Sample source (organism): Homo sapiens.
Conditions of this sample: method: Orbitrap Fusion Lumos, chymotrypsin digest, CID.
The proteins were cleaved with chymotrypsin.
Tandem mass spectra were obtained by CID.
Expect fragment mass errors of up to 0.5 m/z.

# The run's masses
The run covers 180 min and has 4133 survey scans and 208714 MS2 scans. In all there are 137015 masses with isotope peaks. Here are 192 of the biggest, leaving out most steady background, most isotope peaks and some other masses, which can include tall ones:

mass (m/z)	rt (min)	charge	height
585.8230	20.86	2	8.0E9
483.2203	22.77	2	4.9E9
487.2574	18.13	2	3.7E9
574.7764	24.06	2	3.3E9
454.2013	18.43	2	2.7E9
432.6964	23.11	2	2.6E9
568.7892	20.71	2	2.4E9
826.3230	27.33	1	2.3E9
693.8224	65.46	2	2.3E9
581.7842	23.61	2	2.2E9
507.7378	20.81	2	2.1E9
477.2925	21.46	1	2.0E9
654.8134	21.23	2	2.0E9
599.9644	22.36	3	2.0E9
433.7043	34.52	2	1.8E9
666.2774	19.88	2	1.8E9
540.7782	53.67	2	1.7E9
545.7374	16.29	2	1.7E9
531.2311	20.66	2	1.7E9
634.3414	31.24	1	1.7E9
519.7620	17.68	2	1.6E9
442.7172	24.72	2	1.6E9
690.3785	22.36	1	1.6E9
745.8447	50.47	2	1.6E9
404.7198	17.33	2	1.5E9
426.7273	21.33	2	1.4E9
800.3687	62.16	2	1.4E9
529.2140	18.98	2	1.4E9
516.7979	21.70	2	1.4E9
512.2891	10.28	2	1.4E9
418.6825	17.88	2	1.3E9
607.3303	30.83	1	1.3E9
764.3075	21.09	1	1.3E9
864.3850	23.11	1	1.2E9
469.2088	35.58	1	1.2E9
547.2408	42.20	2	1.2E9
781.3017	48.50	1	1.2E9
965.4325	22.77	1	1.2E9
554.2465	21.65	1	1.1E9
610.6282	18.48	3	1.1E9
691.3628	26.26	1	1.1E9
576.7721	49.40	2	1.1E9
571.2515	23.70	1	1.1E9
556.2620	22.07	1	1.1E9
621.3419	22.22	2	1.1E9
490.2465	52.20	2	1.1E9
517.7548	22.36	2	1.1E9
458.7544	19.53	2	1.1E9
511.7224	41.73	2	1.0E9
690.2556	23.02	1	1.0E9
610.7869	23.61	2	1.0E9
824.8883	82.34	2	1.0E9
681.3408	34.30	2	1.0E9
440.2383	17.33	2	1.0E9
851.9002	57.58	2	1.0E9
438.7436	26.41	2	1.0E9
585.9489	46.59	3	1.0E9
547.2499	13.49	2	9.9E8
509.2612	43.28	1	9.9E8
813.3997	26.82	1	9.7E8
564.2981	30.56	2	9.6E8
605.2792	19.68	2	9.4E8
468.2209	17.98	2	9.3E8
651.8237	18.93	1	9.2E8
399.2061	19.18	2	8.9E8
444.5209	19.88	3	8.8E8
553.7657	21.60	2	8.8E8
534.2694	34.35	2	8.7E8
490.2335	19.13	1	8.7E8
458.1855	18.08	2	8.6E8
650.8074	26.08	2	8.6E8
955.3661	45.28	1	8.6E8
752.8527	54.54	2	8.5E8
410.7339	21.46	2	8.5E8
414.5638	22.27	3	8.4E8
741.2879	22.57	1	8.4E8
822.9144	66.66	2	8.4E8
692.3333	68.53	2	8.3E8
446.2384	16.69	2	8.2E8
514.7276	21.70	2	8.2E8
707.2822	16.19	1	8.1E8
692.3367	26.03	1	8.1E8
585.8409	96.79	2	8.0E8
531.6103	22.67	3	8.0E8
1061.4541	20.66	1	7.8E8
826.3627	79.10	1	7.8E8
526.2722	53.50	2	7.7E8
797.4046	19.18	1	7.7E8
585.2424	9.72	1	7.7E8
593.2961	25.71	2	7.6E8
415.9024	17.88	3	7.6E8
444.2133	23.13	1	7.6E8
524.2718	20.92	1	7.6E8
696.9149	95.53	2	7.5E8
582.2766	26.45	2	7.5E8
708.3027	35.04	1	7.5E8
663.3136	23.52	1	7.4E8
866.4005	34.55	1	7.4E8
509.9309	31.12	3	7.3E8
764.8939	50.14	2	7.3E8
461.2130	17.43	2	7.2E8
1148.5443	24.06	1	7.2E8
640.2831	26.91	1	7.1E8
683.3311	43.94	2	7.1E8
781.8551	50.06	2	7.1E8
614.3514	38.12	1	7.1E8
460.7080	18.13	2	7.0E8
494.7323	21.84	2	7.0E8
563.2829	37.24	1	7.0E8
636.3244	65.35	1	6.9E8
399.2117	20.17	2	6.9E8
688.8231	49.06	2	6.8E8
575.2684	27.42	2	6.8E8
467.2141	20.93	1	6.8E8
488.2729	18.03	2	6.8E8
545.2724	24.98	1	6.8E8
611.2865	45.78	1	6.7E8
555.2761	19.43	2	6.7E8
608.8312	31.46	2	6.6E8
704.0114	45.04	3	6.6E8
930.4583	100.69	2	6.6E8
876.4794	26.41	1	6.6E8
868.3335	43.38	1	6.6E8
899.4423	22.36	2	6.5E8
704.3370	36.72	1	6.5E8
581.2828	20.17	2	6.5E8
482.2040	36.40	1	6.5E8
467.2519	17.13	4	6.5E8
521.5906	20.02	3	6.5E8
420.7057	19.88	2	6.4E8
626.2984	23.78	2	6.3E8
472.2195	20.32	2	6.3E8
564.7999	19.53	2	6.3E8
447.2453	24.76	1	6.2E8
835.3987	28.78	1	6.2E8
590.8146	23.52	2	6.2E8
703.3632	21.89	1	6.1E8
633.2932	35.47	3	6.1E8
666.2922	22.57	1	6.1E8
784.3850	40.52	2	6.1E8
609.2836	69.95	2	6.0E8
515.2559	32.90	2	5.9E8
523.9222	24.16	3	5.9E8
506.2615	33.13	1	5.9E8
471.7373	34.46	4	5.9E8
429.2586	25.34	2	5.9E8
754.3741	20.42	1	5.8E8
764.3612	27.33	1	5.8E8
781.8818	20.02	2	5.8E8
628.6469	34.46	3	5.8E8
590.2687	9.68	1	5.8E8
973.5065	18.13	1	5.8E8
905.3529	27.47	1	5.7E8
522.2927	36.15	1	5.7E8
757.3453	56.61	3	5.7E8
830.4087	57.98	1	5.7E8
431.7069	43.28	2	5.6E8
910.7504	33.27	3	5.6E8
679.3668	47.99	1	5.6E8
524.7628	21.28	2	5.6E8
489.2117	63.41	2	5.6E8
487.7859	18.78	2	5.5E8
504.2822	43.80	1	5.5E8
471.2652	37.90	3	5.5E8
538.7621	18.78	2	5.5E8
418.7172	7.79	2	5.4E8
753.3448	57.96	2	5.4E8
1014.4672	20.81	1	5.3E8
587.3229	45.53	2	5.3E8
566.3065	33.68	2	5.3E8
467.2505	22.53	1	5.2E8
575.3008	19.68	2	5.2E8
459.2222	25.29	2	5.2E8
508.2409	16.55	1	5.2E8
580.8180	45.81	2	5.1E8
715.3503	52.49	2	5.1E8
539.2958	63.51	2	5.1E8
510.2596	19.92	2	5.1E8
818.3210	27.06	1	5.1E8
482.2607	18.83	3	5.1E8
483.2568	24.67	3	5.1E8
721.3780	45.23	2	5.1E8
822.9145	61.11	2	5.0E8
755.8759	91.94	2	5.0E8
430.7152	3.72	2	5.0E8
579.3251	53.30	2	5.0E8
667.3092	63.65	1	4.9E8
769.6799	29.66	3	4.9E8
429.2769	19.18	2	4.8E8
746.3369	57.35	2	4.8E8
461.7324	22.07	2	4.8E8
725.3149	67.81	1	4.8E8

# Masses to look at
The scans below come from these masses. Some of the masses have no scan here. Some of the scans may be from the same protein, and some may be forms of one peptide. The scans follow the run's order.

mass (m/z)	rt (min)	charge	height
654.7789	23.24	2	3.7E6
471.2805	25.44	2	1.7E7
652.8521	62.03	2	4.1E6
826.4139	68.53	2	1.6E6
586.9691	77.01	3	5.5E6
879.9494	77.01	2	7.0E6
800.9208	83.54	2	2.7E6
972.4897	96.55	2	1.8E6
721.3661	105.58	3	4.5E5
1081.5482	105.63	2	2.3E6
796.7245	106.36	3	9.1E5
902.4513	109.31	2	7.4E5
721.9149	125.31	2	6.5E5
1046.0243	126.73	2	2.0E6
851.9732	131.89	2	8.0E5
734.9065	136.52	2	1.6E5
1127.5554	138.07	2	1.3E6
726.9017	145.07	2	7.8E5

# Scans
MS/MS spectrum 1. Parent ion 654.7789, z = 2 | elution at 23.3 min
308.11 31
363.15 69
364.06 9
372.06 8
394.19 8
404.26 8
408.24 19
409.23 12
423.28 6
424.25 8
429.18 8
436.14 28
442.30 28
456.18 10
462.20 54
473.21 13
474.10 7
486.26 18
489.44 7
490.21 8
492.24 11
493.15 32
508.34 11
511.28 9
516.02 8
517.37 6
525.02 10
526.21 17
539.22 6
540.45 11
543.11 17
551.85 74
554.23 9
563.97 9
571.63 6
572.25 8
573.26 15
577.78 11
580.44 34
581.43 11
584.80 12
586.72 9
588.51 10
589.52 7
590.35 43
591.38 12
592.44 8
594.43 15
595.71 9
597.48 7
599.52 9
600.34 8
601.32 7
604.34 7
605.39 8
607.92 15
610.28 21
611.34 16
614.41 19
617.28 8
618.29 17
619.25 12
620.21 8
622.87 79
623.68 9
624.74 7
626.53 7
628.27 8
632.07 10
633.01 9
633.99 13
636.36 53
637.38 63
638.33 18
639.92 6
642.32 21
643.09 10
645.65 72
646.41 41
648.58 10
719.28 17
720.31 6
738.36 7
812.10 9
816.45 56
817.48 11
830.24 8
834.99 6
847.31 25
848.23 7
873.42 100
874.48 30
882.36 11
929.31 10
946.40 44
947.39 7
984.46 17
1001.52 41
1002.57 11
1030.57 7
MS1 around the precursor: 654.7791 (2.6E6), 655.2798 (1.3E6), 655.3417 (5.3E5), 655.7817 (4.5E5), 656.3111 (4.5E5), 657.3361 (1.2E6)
Proposed sequence: M[+15.9949]C[+57.0215]QGPEQVRGM
Confidence in the match: 99%
Close rivals: none in contention
Source protein: Leucine-rich repeat transmembrane protein FLRT2 (FLRT2, O43155)
Ions assigned:
  873.42 y8
  551.85 b9++
  645.65 precursor-H2O++
  363.15 y3
  816.45 y7
  462.20 y4
  946.40 b8
  590.35 y5
  1001.52 y9
  580.44 b10++
  493.15 b4
  308.11 b2
  874.48 y8 13C
  436.14 b3
  847.31 b7
  408.24 a3
  984.46 y9-NH3
  719.28 b6 or y6
  573.26 y5-NH3 or b5-NH3
  591.38 y5 13C
  1002.57 y9 13C
  817.48 y7 13C
  364.06 y3 13C
  947.39 b8 13C
  848.23 b7 13C

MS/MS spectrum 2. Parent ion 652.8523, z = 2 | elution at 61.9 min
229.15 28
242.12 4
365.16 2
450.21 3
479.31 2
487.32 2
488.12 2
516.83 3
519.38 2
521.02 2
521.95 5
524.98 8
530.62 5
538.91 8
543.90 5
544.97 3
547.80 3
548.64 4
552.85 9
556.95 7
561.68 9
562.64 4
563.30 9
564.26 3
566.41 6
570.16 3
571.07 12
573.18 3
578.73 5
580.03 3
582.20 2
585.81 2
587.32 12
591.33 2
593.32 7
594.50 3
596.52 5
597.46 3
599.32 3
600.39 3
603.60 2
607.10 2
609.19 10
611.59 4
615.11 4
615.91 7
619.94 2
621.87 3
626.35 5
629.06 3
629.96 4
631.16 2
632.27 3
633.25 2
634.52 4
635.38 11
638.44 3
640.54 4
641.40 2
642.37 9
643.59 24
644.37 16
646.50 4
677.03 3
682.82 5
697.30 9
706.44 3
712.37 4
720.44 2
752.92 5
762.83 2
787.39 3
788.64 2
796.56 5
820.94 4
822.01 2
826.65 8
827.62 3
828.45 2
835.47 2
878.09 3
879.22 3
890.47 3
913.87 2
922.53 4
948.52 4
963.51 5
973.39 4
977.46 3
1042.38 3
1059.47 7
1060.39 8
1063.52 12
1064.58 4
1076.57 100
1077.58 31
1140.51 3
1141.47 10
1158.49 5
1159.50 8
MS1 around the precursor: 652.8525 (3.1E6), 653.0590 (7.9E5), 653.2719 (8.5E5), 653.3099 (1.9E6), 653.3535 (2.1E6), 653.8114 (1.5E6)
Proposed sequence: LQDNQINHIPL
Confidence in the match: 99%
Close rivals: none in contention
Source protein: Leucine-rich repeat transmembrane protein FLRT2 (FLRT2, O43155)
Ions assigned:
  1076.57 b9
  1077.58 b9 13C
  229.15 y2
  1063.52 y9
  587.32 b10++ or y10-H2O++
  593.32 y5
  963.51 b8
  1064.58 y9 13C
  948.52 y8
  712.37 b6
  242.12 b2
  599.32 b5
  706.44 y6
  594.50 y5 13C
  479.31 y4
  582.20 b5-NH3

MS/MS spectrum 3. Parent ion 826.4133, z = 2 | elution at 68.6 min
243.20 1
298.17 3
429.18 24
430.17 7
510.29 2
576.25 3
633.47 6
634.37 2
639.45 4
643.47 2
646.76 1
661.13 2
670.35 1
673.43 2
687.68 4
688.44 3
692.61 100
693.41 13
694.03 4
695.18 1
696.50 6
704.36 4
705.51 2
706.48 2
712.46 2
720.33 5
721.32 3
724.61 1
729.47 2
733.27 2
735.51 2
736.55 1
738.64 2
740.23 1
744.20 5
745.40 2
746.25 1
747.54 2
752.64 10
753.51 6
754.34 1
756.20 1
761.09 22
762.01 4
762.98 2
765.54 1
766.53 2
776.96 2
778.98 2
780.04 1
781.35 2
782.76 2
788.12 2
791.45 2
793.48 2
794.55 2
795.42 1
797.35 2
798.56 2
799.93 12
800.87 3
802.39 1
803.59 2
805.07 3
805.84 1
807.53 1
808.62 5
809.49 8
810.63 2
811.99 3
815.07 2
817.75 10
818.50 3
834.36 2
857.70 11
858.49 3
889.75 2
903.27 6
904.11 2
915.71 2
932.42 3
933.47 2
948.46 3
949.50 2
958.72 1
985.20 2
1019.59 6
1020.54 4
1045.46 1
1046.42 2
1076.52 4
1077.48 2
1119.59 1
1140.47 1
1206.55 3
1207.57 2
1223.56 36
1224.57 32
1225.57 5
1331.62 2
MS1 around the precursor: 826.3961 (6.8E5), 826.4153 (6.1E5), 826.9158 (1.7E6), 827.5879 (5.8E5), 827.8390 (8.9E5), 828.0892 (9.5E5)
Proposed sequence: LHNNQINNAGFPAEL
Confidence in the match: 99%
Close rivals: none in contention
Source protein: Leucine-rich repeat transmembrane protein FLRT2 (FLRT2, O43155)
Ions assigned:
  1223.56 b11
  1224.57 b11 13C
  429.18 y4
  761.09 b14++ or y14-H2O++
  817.75 precursor-H2O++
  430.17 y4 13C
  1019.59 b9
  720.33 b6
  1076.52 b10
  704.36 y7
  1020.54 b9 13C
  932.42 y9
  1206.55 b11-NH3
  576.25 y5
  948.46 b8
  721.32 b6 13C
  933.47 y9 13C
  1207.57 b11-NH3 13C
  705.51 y7 13C
  1077.48 b10 13C

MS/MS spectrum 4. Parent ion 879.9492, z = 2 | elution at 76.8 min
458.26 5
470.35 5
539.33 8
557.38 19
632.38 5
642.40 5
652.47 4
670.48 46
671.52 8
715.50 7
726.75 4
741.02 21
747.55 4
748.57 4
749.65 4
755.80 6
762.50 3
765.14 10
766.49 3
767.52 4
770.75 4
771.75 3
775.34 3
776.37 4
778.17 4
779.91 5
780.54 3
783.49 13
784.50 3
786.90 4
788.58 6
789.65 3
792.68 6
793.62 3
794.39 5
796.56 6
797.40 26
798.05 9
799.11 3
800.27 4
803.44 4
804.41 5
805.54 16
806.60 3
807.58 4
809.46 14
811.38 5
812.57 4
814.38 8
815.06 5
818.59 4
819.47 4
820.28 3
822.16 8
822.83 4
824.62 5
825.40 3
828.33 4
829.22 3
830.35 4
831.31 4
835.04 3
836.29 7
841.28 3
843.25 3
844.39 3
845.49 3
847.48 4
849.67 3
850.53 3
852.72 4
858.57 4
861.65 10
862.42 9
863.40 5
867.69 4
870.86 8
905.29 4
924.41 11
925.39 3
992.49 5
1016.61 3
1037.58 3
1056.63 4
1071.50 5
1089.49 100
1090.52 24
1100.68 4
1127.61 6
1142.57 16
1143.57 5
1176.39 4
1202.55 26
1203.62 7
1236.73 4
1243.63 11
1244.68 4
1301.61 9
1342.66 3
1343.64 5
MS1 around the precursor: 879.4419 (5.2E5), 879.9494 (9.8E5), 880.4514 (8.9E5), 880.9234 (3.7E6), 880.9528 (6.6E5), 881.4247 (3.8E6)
Proposed sequence: SIEKVIPSTGDSEHLF
Confidence in the match: 99%
Close rivals: none in contention
Source protein: Cadherin-related family member 2 (CDHR2, Q9BYE9)
Ions assigned:
  1089.49 y10
  670.48 b6
  797.40 b15++
  1202.55 y11
  1090.52 y10 13C
  741.02 b14++
  557.38 b5
  1301.61 y12
  539.33 b5-H2O
  671.52 b6 13C
  1203.62 y11 13C
  1127.61 b11
  458.26 b4
  804.41 y7
  992.49 y9
  1343.64 b13
  1071.50 y10-H2O
  632.38 y5
  652.47 b6-H2O
  767.52 b7

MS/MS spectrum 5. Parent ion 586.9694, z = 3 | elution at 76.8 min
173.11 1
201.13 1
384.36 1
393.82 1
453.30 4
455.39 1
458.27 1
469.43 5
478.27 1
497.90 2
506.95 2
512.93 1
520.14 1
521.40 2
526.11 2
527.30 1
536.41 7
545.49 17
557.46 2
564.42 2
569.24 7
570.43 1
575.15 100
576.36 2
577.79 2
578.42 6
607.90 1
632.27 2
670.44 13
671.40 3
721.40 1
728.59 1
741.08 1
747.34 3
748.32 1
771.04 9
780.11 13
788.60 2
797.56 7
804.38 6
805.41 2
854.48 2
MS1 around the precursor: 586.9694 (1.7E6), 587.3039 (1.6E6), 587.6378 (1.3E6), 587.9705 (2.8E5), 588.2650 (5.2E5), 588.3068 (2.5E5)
Same neutral mass as scan 4, in a different charge state and at about the same time. Shared peaks include that scan's b6, b15++, y5 and y7.
Proposed sequence: SIEKVIPSTGDSEHLF
Confidence in the match: 99%
Close rivals: none in contention
Source protein: Cadherin-related family member 2 (CDHR2, Q9BYE9)
Ions assigned:
  545.49 y10++
  670.44 b6
  780.11 y14++
  771.04 y14-H2O++
  536.41 y10-H2O++
  797.56 b15++
  804.38 y7
  469.43 b9-H2O++
  453.30 y8++
  747.34 y6
  671.40 b6 13C
  497.90 b10-H2O++
  632.27 y5
  564.42 b11++
  788.60 b15-H2O++
  805.41 y7 13C
  854.48 b8
  748.32 y6 13C

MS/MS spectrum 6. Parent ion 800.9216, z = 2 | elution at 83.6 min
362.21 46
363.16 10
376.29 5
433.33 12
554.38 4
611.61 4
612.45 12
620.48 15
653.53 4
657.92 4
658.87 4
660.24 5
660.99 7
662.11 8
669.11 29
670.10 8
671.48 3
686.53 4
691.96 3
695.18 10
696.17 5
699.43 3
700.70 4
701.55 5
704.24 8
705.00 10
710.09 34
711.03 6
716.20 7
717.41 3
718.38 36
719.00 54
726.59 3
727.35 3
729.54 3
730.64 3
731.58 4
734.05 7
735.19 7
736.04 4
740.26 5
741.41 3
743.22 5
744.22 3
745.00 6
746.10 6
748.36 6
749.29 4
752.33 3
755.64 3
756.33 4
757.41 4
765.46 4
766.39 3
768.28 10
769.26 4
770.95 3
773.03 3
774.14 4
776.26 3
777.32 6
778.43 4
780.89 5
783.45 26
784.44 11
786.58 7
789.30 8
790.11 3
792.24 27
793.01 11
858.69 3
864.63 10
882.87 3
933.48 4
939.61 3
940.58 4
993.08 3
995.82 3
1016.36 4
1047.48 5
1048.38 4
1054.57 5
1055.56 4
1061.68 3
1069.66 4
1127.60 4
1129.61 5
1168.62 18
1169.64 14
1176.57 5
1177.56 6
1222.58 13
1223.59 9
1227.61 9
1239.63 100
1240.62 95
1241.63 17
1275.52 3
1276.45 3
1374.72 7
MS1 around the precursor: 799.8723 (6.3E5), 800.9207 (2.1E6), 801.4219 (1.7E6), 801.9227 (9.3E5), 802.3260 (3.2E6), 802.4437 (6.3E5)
Proposed sequence: LVIVEDRNDNAPVF
Confidence in the match: 99%
Close rivals: none in contention
Source protein: Cadherin-related family member 2 (CDHR2, Q9BYE9)
Ions assigned:
  1239.63 b11
  1240.62 b11 13C
  362.21 y3
  718.38 b13++
  669.11 b12++
  792.24 precursor-H2O++
  1168.62 b10
  620.48 b11++
  1169.64 b10 13C
  1222.58 b11-NH3
  433.33 y4
  363.16 y3 13C
  695.18 y12++
  1223.59 b11-NH3 13C
  1176.57 y10
  1047.48 y9
  1054.57 b9
  1048.38 y9 13C
  554.38 b5
  1275.52 y11
  939.61 b8

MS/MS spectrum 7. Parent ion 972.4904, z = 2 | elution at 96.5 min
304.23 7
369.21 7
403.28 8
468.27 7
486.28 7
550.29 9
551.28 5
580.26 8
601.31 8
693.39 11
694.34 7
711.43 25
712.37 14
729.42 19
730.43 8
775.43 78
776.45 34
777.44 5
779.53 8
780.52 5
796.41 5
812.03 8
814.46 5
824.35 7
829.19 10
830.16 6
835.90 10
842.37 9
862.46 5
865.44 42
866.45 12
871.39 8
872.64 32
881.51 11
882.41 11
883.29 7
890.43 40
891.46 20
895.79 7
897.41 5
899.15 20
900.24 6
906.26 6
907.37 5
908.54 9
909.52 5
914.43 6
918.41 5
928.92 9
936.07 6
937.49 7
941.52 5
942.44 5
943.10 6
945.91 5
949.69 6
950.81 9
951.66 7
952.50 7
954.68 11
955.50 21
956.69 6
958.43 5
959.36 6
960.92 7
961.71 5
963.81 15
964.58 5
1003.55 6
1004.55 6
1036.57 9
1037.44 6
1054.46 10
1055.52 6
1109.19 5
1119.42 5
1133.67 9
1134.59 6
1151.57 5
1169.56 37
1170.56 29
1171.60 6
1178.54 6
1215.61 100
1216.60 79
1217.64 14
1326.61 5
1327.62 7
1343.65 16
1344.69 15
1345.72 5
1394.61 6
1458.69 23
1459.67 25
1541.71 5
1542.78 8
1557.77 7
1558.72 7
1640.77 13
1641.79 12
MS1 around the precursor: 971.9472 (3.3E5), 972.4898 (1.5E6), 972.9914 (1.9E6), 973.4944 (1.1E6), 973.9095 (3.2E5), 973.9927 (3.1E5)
Proposed sequence: SISVVDQPDLDPQFVRE
Confidence in the match: 99%
Close rivals: none in contention
Source protein: Cadherin-related family member 2 (CDHR2, Q9BYE9)
Ions assigned:
  1215.61 y10
  1216.60 y10 13C
  775.43 y6
  890.43 y7
  1169.56 b11
  776.45 y6 13C
  872.64 y15++
  1170.56 b11 13C
  1459.67 y12 13C
  711.43 b7-H2O
  1458.69 y12
  891.46 y7 13C
  899.15 b16++
  729.42 b7
  1343.65 y11
  1344.69 y11 13C
  963.81 precursor-H2O++
  1640.77 b15
  1641.79 b15 13C
  829.19 y14++
  1054.46 b10
  928.92 y16++
  550.29 y4
  1036.57 b10-H2O
  730.43 b7 13C
  403.28 y3
  601.31 b6
  779.53 y13++
  1557.77 y13
  304.23 y2
  486.28 b5
  1558.72 y13 13C
  369.21 b4-H2O
  468.27 b5-H2O
  1055.52 b10 13C
  1394.61 b13
  1003.55 y8
  1326.61 y11-NH3
  941.52 b9
  1541.71 b14
  1151.57 b11-H2O

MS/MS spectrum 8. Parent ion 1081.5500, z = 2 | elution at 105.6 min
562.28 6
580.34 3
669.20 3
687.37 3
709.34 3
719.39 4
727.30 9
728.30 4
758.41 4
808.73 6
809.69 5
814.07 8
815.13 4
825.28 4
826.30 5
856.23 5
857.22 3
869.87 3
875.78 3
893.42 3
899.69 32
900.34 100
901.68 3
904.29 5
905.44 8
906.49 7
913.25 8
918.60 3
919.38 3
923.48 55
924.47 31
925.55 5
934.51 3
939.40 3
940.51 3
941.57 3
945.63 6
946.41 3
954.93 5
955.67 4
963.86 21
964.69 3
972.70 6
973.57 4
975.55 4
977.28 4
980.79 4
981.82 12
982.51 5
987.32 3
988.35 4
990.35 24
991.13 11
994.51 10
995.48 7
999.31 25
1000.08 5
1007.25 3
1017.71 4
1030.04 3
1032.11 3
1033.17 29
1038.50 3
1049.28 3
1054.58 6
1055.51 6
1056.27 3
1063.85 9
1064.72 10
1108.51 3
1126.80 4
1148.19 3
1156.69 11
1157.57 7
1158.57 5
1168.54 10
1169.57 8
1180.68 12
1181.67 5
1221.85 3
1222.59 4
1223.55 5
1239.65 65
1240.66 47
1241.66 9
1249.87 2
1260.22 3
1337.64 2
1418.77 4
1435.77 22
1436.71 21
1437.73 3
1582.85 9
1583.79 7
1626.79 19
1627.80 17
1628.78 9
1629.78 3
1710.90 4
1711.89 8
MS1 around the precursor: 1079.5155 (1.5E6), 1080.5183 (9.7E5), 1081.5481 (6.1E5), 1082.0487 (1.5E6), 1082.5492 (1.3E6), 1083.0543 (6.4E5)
Relative to scan 6, the neutral mass is about 561.26 Da heavier. The peaks in common include that scan's b9, b10 and b11. Shifted by that mass, divided by the ion's charge: scan 6's b13++ to 999.31 (b18++ here), y3 to 923.48 (y8 here), y4 to 994.51 (y9 here).
Proposed sequence: LVIVEDRNDNAPVFQNTAF
Confidence in the match: 99%
Close rivals: none in contention
Source protein: Cadherin-related family member 2 (CDHR2, Q9BYE9)
Ions assigned:
  1239.65 b11
  923.48 y8
  1240.66 b11 13C
  924.47 y8 13C
  999.31 b18++
  1435.77 b13
  1436.71 b13 13C
  994.51 y9
  1168.54 b10
  727.30 y6
  1582.85 b14
  1169.57 b10 13C
  913.25 b16++
  905.44 y8-H2O
  1583.79 b14 13C
  995.48 y9 13C
  1054.58 b9
  562.28 y5-H2O
  1223.55 y11
  728.30 y6 13C
  1710.90 b15
  1222.59 b11-NH3
  1418.77 b13-NH3
  1108.51 y10
  580.34 y5
  709.34 y6-H2O
  1337.64 y12

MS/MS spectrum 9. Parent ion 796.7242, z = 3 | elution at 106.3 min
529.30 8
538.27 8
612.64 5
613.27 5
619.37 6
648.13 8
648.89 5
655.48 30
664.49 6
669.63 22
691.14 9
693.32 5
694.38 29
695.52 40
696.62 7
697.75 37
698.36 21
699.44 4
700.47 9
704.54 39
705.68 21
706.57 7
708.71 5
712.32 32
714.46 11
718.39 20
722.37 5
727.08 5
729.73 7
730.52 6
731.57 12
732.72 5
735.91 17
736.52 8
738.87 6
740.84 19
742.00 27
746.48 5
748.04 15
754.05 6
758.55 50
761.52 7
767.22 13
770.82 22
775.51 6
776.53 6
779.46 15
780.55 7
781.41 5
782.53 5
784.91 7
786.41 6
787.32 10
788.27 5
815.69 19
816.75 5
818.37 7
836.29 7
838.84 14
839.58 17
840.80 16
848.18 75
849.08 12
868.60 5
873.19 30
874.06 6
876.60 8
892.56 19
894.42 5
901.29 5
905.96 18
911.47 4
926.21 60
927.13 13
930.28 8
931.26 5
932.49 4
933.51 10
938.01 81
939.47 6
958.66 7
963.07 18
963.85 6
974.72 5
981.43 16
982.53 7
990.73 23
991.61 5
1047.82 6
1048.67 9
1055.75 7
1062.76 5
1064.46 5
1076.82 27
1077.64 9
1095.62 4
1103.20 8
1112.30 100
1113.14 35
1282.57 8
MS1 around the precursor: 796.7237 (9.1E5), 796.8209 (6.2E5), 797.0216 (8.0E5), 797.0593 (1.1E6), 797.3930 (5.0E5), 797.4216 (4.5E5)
Proposed sequence: KLEELHLDDNSISTVGVEDGAF
Confidence in the match: 99%
Close rivals: none in contention
Source protein: Leucine-rich repeat transmembrane protein FLRT2 (FLRT2, O43155)
Ions assigned:
  1112.30 b21++
  848.18 b15++
  926.21 b17++
  695.52 b12-H2O++
  704.54 b12++
  694.38 y7
  1076.82 b20++
  742.00 b21+++
  990.73 b18++
  981.43 y10
  748.04 b13++
  876.60 b16++
  538.27 y5
  648.13 b11++
  982.53 y10 13C
  894.42 y9
  613.27 b5

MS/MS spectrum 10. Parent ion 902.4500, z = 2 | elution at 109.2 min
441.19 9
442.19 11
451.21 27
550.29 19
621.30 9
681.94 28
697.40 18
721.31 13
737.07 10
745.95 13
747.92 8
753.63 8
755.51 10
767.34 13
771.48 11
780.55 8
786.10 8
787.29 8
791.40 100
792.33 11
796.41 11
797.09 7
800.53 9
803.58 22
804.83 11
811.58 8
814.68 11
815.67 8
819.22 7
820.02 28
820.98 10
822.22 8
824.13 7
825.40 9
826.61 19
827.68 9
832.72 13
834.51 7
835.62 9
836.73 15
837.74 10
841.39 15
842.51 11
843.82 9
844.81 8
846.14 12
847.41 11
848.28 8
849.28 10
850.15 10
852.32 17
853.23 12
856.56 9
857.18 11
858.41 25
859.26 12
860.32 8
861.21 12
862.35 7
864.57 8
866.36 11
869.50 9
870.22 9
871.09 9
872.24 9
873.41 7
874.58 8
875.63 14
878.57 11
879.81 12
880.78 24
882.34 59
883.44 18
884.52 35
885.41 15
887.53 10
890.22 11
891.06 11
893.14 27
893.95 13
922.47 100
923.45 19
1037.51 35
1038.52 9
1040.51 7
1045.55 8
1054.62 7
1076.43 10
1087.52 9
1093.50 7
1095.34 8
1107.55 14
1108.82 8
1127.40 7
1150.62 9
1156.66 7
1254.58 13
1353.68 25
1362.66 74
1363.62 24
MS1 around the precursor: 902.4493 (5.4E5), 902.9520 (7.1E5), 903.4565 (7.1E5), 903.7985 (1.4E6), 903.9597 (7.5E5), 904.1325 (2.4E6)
Proposed sequence: VVDQPDLDPQFVREF
Confidence in the match: 99%
Close rivals: none in contention
Source protein: Cadherin-related family member 2 (CDHR2, Q9BYE9)
Ions assigned:
  922.47 y7
  1362.66 y11
  882.34 b8
  1037.51 y8
  681.94 y11++
  451.21 y3
  1353.68 b12
  1363.62 y11 13C
  803.58 y13++
  923.45 y7 13C
  550.29 y4
  697.40 y5
  883.44 b8 13C
  1107.55 b10
  745.95 y12++
  1254.58 b11
  767.34 b7
  442.19 b4
  1038.52 y8 13C
  825.40 y6
  1150.62 y9

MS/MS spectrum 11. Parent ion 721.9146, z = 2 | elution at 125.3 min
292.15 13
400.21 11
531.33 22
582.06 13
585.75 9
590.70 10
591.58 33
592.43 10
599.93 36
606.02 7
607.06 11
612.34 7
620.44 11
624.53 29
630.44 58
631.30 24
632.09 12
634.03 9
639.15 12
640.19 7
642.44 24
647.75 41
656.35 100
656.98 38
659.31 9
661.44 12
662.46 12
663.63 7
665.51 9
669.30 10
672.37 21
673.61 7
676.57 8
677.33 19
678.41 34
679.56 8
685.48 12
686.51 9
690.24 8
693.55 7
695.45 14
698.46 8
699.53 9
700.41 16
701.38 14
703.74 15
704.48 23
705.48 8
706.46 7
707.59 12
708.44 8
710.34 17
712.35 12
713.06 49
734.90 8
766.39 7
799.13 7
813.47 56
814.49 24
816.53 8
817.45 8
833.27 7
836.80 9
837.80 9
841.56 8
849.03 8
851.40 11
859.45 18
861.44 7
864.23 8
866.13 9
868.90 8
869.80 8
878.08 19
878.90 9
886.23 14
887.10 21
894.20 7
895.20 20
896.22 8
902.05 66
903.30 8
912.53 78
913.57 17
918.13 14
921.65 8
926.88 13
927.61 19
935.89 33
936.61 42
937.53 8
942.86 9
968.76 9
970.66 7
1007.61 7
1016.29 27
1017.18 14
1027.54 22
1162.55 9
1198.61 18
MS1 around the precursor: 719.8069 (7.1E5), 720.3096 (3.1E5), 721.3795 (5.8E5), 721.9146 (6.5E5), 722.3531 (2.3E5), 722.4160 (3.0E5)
Proposed sequence: TSLERLIVDGNLL
Confidence in the match: 95%
Close rivals: none in contention
Source protein: Leucine-rich repeat transmembrane protein FLRT2 (FLRT2, O43155)
Ions assigned:
  656.35 b12++
  912.53 b8
  630.44 y6
  813.47 b7
  713.06 precursor-H2O++
  599.93 b11++
  631.30 y6 13C
  814.49 b7 13C
  531.33 y5
  1027.54 b9
  1198.61 b11
  913.57 b8 13C
  700.41 b6
  612.34 y6-H2O

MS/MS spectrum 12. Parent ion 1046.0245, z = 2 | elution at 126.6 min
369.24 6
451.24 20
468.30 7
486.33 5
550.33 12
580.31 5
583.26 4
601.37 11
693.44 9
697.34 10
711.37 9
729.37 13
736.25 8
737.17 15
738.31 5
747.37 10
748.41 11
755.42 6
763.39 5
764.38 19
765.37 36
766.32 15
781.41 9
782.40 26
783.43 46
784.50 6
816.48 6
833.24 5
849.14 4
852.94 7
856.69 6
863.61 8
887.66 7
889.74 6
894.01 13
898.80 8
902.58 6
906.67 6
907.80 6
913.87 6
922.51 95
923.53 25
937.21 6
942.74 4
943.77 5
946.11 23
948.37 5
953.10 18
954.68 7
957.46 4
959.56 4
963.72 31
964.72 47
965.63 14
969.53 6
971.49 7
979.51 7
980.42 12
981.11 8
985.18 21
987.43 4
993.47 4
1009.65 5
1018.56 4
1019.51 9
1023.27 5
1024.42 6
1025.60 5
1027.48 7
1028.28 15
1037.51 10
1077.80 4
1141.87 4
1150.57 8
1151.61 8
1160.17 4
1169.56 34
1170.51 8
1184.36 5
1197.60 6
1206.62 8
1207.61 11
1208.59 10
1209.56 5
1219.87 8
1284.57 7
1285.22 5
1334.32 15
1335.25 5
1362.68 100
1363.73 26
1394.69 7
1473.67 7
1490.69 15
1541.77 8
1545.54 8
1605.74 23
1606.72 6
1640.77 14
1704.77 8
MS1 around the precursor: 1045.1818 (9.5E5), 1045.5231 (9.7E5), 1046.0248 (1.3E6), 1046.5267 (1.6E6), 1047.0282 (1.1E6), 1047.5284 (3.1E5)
Compared with scan 7, the neutral mass is about 147.07 Da heavier. Shared peaks include that scan's b5, b6, b7, b11, b13, b14 and b15. Shifted by that mass: scan 7's y2 to 451.24 (y3 here), y3 to 550.33 (y4 here), y4 to 697.34 (y5 here), y6 to 922.51 (y7 here), y8 to 1150.57 (y9 here).
Proposed sequence: SISVVDQPDLDPQFVREF
Confidence in the match: 99%
Close rivals: none in contention
Source protein: Cadherin-related family member 2 (CDHR2, Q9BYE9)
Ions assigned:
  1362.68 y11
  922.51 y7
  1169.56 b11
  963.72 b17++
  1363.73 y11 13C
  923.53 y7 13C
  946.11 y16++
  1605.74 y13
  451.24 y3
  1490.69 y12
  1640.77 b15
  729.37 b7
  550.33 y4
  601.37 b6
  697.34 y5
  711.37 b7-H2O
  1019.51 y8-H2O
  1170.51 b11 13C
  1704.77 y14
  1151.61 b11-H2O
  1541.77 b14
  1150.57 y9
  1394.69 b13
  1473.67 y12-NH3
  468.30 b5-H2O
  852.94 y14++
  902.58 y15++
  1606.72 y13 13C
  369.24 b4-H2O
  486.33 b5
  583.26 b6-H2O

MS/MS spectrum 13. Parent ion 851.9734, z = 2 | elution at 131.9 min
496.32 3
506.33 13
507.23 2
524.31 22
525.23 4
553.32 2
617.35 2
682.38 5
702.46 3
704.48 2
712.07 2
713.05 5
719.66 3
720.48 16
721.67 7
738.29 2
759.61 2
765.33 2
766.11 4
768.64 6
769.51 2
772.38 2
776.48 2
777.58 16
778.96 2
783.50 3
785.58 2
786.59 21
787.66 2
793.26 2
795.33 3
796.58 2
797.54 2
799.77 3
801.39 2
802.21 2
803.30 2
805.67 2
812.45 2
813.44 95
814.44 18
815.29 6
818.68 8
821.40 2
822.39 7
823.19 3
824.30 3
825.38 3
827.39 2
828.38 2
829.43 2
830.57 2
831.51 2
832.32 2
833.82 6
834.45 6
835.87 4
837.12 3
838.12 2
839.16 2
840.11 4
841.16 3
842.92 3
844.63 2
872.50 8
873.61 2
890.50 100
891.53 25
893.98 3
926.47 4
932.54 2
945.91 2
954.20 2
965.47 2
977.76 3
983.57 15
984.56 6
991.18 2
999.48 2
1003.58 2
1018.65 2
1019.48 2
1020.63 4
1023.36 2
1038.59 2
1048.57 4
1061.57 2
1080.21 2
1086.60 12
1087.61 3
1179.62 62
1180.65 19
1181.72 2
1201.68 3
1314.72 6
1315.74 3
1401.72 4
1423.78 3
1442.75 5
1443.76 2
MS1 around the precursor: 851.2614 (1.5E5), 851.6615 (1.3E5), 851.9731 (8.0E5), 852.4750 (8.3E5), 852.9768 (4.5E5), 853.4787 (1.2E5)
Proposed sequence: HLSSVPVGLPVDLQEL
Confidence in the match: 99%
Close rivals: none in contention
Source protein: Leucine-rich repeat transmembrane protein FLRT2 (FLRT2, O43155)
Ions assigned:
  890.50 b9
  813.44 y7
  1179.62 y11
  891.53 b9 13C
  524.31 b5
  786.59 b15++
  1180.65 y11 13C
  814.44 y7 13C
  720.48 b7
  777.58 b15-H2O++ or b8
  983.57 y9
  506.33 b5-H2O
  1086.60 b11
  872.50 b9-H2O
  721.67 b7 13C
  1314.72 b13
  984.56 y9 13C
  1442.75 b14
  926.47 y8
  525.23 b5 13C
  1087.61 b11 13C
  702.46 b7-H2O
  496.32 a5
  1201.68 b12
  1315.74 b13 13C
  507.23 b5-H2O 13C
  617.35 y5
  1443.76 b14 13C
  873.61 b9-H2O 13C

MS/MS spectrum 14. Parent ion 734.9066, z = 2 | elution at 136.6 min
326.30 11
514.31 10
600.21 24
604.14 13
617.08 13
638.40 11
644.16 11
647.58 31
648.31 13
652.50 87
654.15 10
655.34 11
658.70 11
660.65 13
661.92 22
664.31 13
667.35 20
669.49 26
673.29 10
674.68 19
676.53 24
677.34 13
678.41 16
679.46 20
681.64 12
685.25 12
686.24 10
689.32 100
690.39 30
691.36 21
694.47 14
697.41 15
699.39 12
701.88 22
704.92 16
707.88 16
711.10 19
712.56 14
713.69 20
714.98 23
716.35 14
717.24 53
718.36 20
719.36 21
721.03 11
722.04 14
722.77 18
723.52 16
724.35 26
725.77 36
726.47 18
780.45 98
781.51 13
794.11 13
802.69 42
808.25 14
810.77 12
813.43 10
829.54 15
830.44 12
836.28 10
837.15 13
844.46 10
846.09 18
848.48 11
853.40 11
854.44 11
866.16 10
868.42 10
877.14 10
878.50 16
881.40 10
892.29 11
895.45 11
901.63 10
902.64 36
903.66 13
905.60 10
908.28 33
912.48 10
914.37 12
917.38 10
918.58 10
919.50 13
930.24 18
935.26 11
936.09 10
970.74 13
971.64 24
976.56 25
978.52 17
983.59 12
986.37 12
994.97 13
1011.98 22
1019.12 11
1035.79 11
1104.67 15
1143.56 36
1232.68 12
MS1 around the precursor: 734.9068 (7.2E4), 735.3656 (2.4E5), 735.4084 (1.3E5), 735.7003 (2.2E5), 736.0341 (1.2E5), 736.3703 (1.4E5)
Proposed sequence: VILPEDLPVGAQAF
Confidence in the match: 99%
Close rivals: none in contention
Source protein: Cadherin-related family member 2 (CDHR2, Q9BYE9)
Ions assigned:
  689.32 y7
  780.45 b7
  1143.56 y11
  725.77 precursor-H2O++
  690.39 y7 13C
  976.56 b9
  667.35 b6
  1104.67 b11
  781.51 b7 13C
  1232.68 b12
  326.30 b3
  917.38 y9

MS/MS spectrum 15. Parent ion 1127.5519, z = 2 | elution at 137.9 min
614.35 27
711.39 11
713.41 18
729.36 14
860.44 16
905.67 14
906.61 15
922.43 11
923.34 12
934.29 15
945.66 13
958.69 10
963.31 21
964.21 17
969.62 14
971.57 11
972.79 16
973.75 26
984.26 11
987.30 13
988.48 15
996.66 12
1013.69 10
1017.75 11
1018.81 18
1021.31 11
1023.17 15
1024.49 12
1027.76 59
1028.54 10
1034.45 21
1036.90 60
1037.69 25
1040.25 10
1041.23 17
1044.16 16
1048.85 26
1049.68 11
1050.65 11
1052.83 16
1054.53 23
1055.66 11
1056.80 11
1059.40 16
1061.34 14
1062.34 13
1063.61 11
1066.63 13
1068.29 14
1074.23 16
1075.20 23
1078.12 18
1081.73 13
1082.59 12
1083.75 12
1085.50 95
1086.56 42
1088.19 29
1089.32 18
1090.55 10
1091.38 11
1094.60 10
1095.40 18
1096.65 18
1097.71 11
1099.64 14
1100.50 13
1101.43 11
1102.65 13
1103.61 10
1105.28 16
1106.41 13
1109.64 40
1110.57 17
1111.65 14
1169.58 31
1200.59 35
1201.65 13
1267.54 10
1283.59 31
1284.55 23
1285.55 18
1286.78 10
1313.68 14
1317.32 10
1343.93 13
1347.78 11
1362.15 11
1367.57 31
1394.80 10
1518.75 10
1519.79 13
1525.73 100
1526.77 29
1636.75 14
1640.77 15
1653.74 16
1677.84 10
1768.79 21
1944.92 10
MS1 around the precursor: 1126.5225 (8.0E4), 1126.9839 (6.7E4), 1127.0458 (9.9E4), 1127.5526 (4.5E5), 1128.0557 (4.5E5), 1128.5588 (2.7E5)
Relative to scan 12, this peptide measures about 163.05 Da heavier. Shared peaks include scan 12's b7, b11, b13 and b15. Moved by the same mass: that scan's y3 to 614.35 (y4 here), y4 to 713.41 (y5 here), y5 to 860.44 (y6 here), y7 to 1085.50 (y8 here), y9 to 1313.68 (y10 here).
Proposed sequence: SISVVDQPDLDPQFVREFY
Confidence in the match: 99%
Close rivals: none in contention
Source protein: Cadherin-related family member 2 (CDHR2, Q9BYE9)
Ions assigned:
  1525.73 y12
  1085.50 y8
  1036.90 b18++
  1027.76 y17++
  1086.56 y8 13C
  1200.59 y9
  1169.58 b11
  1526.77 y12 13C
  614.35 y4
  1054.53 b10
  1768.79 y14
  713.41 y5
  1653.74 y13
  860.44 y6
  988.48 y7
  1640.77 b15
  1313.68 y10
  729.36 b7
  1636.75 y13-NH3
  1201.65 y9 13C
  711.39 b7-H2O
  1055.66 b10 13C
  1394.80 b13

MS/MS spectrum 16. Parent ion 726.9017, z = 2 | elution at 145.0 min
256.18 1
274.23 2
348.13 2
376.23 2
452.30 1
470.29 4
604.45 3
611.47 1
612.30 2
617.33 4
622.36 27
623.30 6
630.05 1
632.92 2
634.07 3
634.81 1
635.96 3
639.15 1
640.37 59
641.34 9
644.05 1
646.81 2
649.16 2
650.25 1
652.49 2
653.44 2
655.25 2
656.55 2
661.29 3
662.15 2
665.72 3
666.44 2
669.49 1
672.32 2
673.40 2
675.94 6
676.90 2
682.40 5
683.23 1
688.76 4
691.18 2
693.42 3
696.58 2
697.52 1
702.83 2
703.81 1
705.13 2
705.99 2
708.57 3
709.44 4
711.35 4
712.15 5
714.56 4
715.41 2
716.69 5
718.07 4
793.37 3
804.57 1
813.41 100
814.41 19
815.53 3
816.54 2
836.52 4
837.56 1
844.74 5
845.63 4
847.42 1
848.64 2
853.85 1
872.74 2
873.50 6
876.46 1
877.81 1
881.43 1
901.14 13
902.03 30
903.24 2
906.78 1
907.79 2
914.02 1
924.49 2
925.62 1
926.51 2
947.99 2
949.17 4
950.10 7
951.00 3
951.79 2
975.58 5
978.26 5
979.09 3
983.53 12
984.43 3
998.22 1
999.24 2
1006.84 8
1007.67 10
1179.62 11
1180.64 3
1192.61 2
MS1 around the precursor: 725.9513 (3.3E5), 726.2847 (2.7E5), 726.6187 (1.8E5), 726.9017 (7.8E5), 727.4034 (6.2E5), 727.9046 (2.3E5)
Against scan 13, this peptide measures about 250.14 Da lighter. The peaks in common include scan 13's y5, y7, y8, y9 and y11. Shifted by that mass: scan 13's b7 to 470.29 (b5 here), b9 to 640.37 (b7 here), b11 to 836.52 (b9 here), b14 to 1192.61 (b12 here).
Proposed sequence: SSVPVGLPVDLQEL
Confidence in the match: 99%
Close rivals: none in contention
Source protein: Leucine-rich repeat transmembrane protein FLRT2 (FLRT2, O43155)
Ions assigned:
  813.41 y7
  640.37 b7
  622.36 b7-H2O
  814.41 y7 13C
  983.53 y9
  1179.62 y11
  641.34 b7 13C
  623.30 b7-H2O 13C
  836.52 b9
  470.29 b5
  617.33 y5
  709.44 a8
  1180.64 y11 13C
  984.43 y9 13C
  1192.61 b12
  926.51 y8
  837.56 b9 13C

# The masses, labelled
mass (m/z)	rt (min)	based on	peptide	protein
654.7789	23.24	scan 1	M[+15.9949]C[+57.0215]QGPEQVRGM	FLRT2
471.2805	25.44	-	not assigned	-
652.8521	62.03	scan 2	LQDNQINHIPL	FLRT2
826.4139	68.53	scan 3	LHNNQINNAGFPAEL	FLRT2
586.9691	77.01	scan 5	SIEKVIPSTGDSEHLF	CDHR2
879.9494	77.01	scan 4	SIEKVIPSTGDSEHLF	CDHR2
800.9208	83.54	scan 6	LVIVEDRNDNAPVF	CDHR2
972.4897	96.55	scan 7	SISVVDQPDLDPQFVRE	CDHR2
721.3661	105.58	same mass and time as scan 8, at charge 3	LVIVEDRNDNAPVFQNTAF	CDHR2
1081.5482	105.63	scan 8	LVIVEDRNDNAPVFQNTAF	CDHR2
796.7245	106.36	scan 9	KLEELHLDDNSISTVGVEDGAF	FLRT2
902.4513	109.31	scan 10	VVDQPDLDPQFVREF	CDHR2
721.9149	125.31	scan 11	TSLERLIVDGNLL	FLRT2
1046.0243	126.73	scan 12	SISVVDQPDLDPQFVREF	CDHR2
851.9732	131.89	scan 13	HLSSVPVGLPVDLQEL	FLRT2
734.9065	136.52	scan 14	VILPEDLPVGAQAF	CDHR2
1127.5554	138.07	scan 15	SISVVDQPDLDPQFVREFY	CDHR2
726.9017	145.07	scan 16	SSVPVGLPVDLQEL	FLRT2

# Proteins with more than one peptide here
- Scans 1, 2, 3, 9, 11, 13 and 16: 7 peptides of Leucine-rich repeat transmembrane protein FLRT2 (FLRT2, O43155). These scans cover residues 70-84, 134-155, 170-185, 204-216, 259-269 and 338-348 of its 660 residues.
- Scans 4, 5, 6, 7, 8, 10, 12, 14 and 15: 8 peptides of Cadherin-related family member 2 (CDHR2, Q9BYE9). These scans cover residues 33-46, 111-129, 162-177 and 228-246 of its 1310 residues.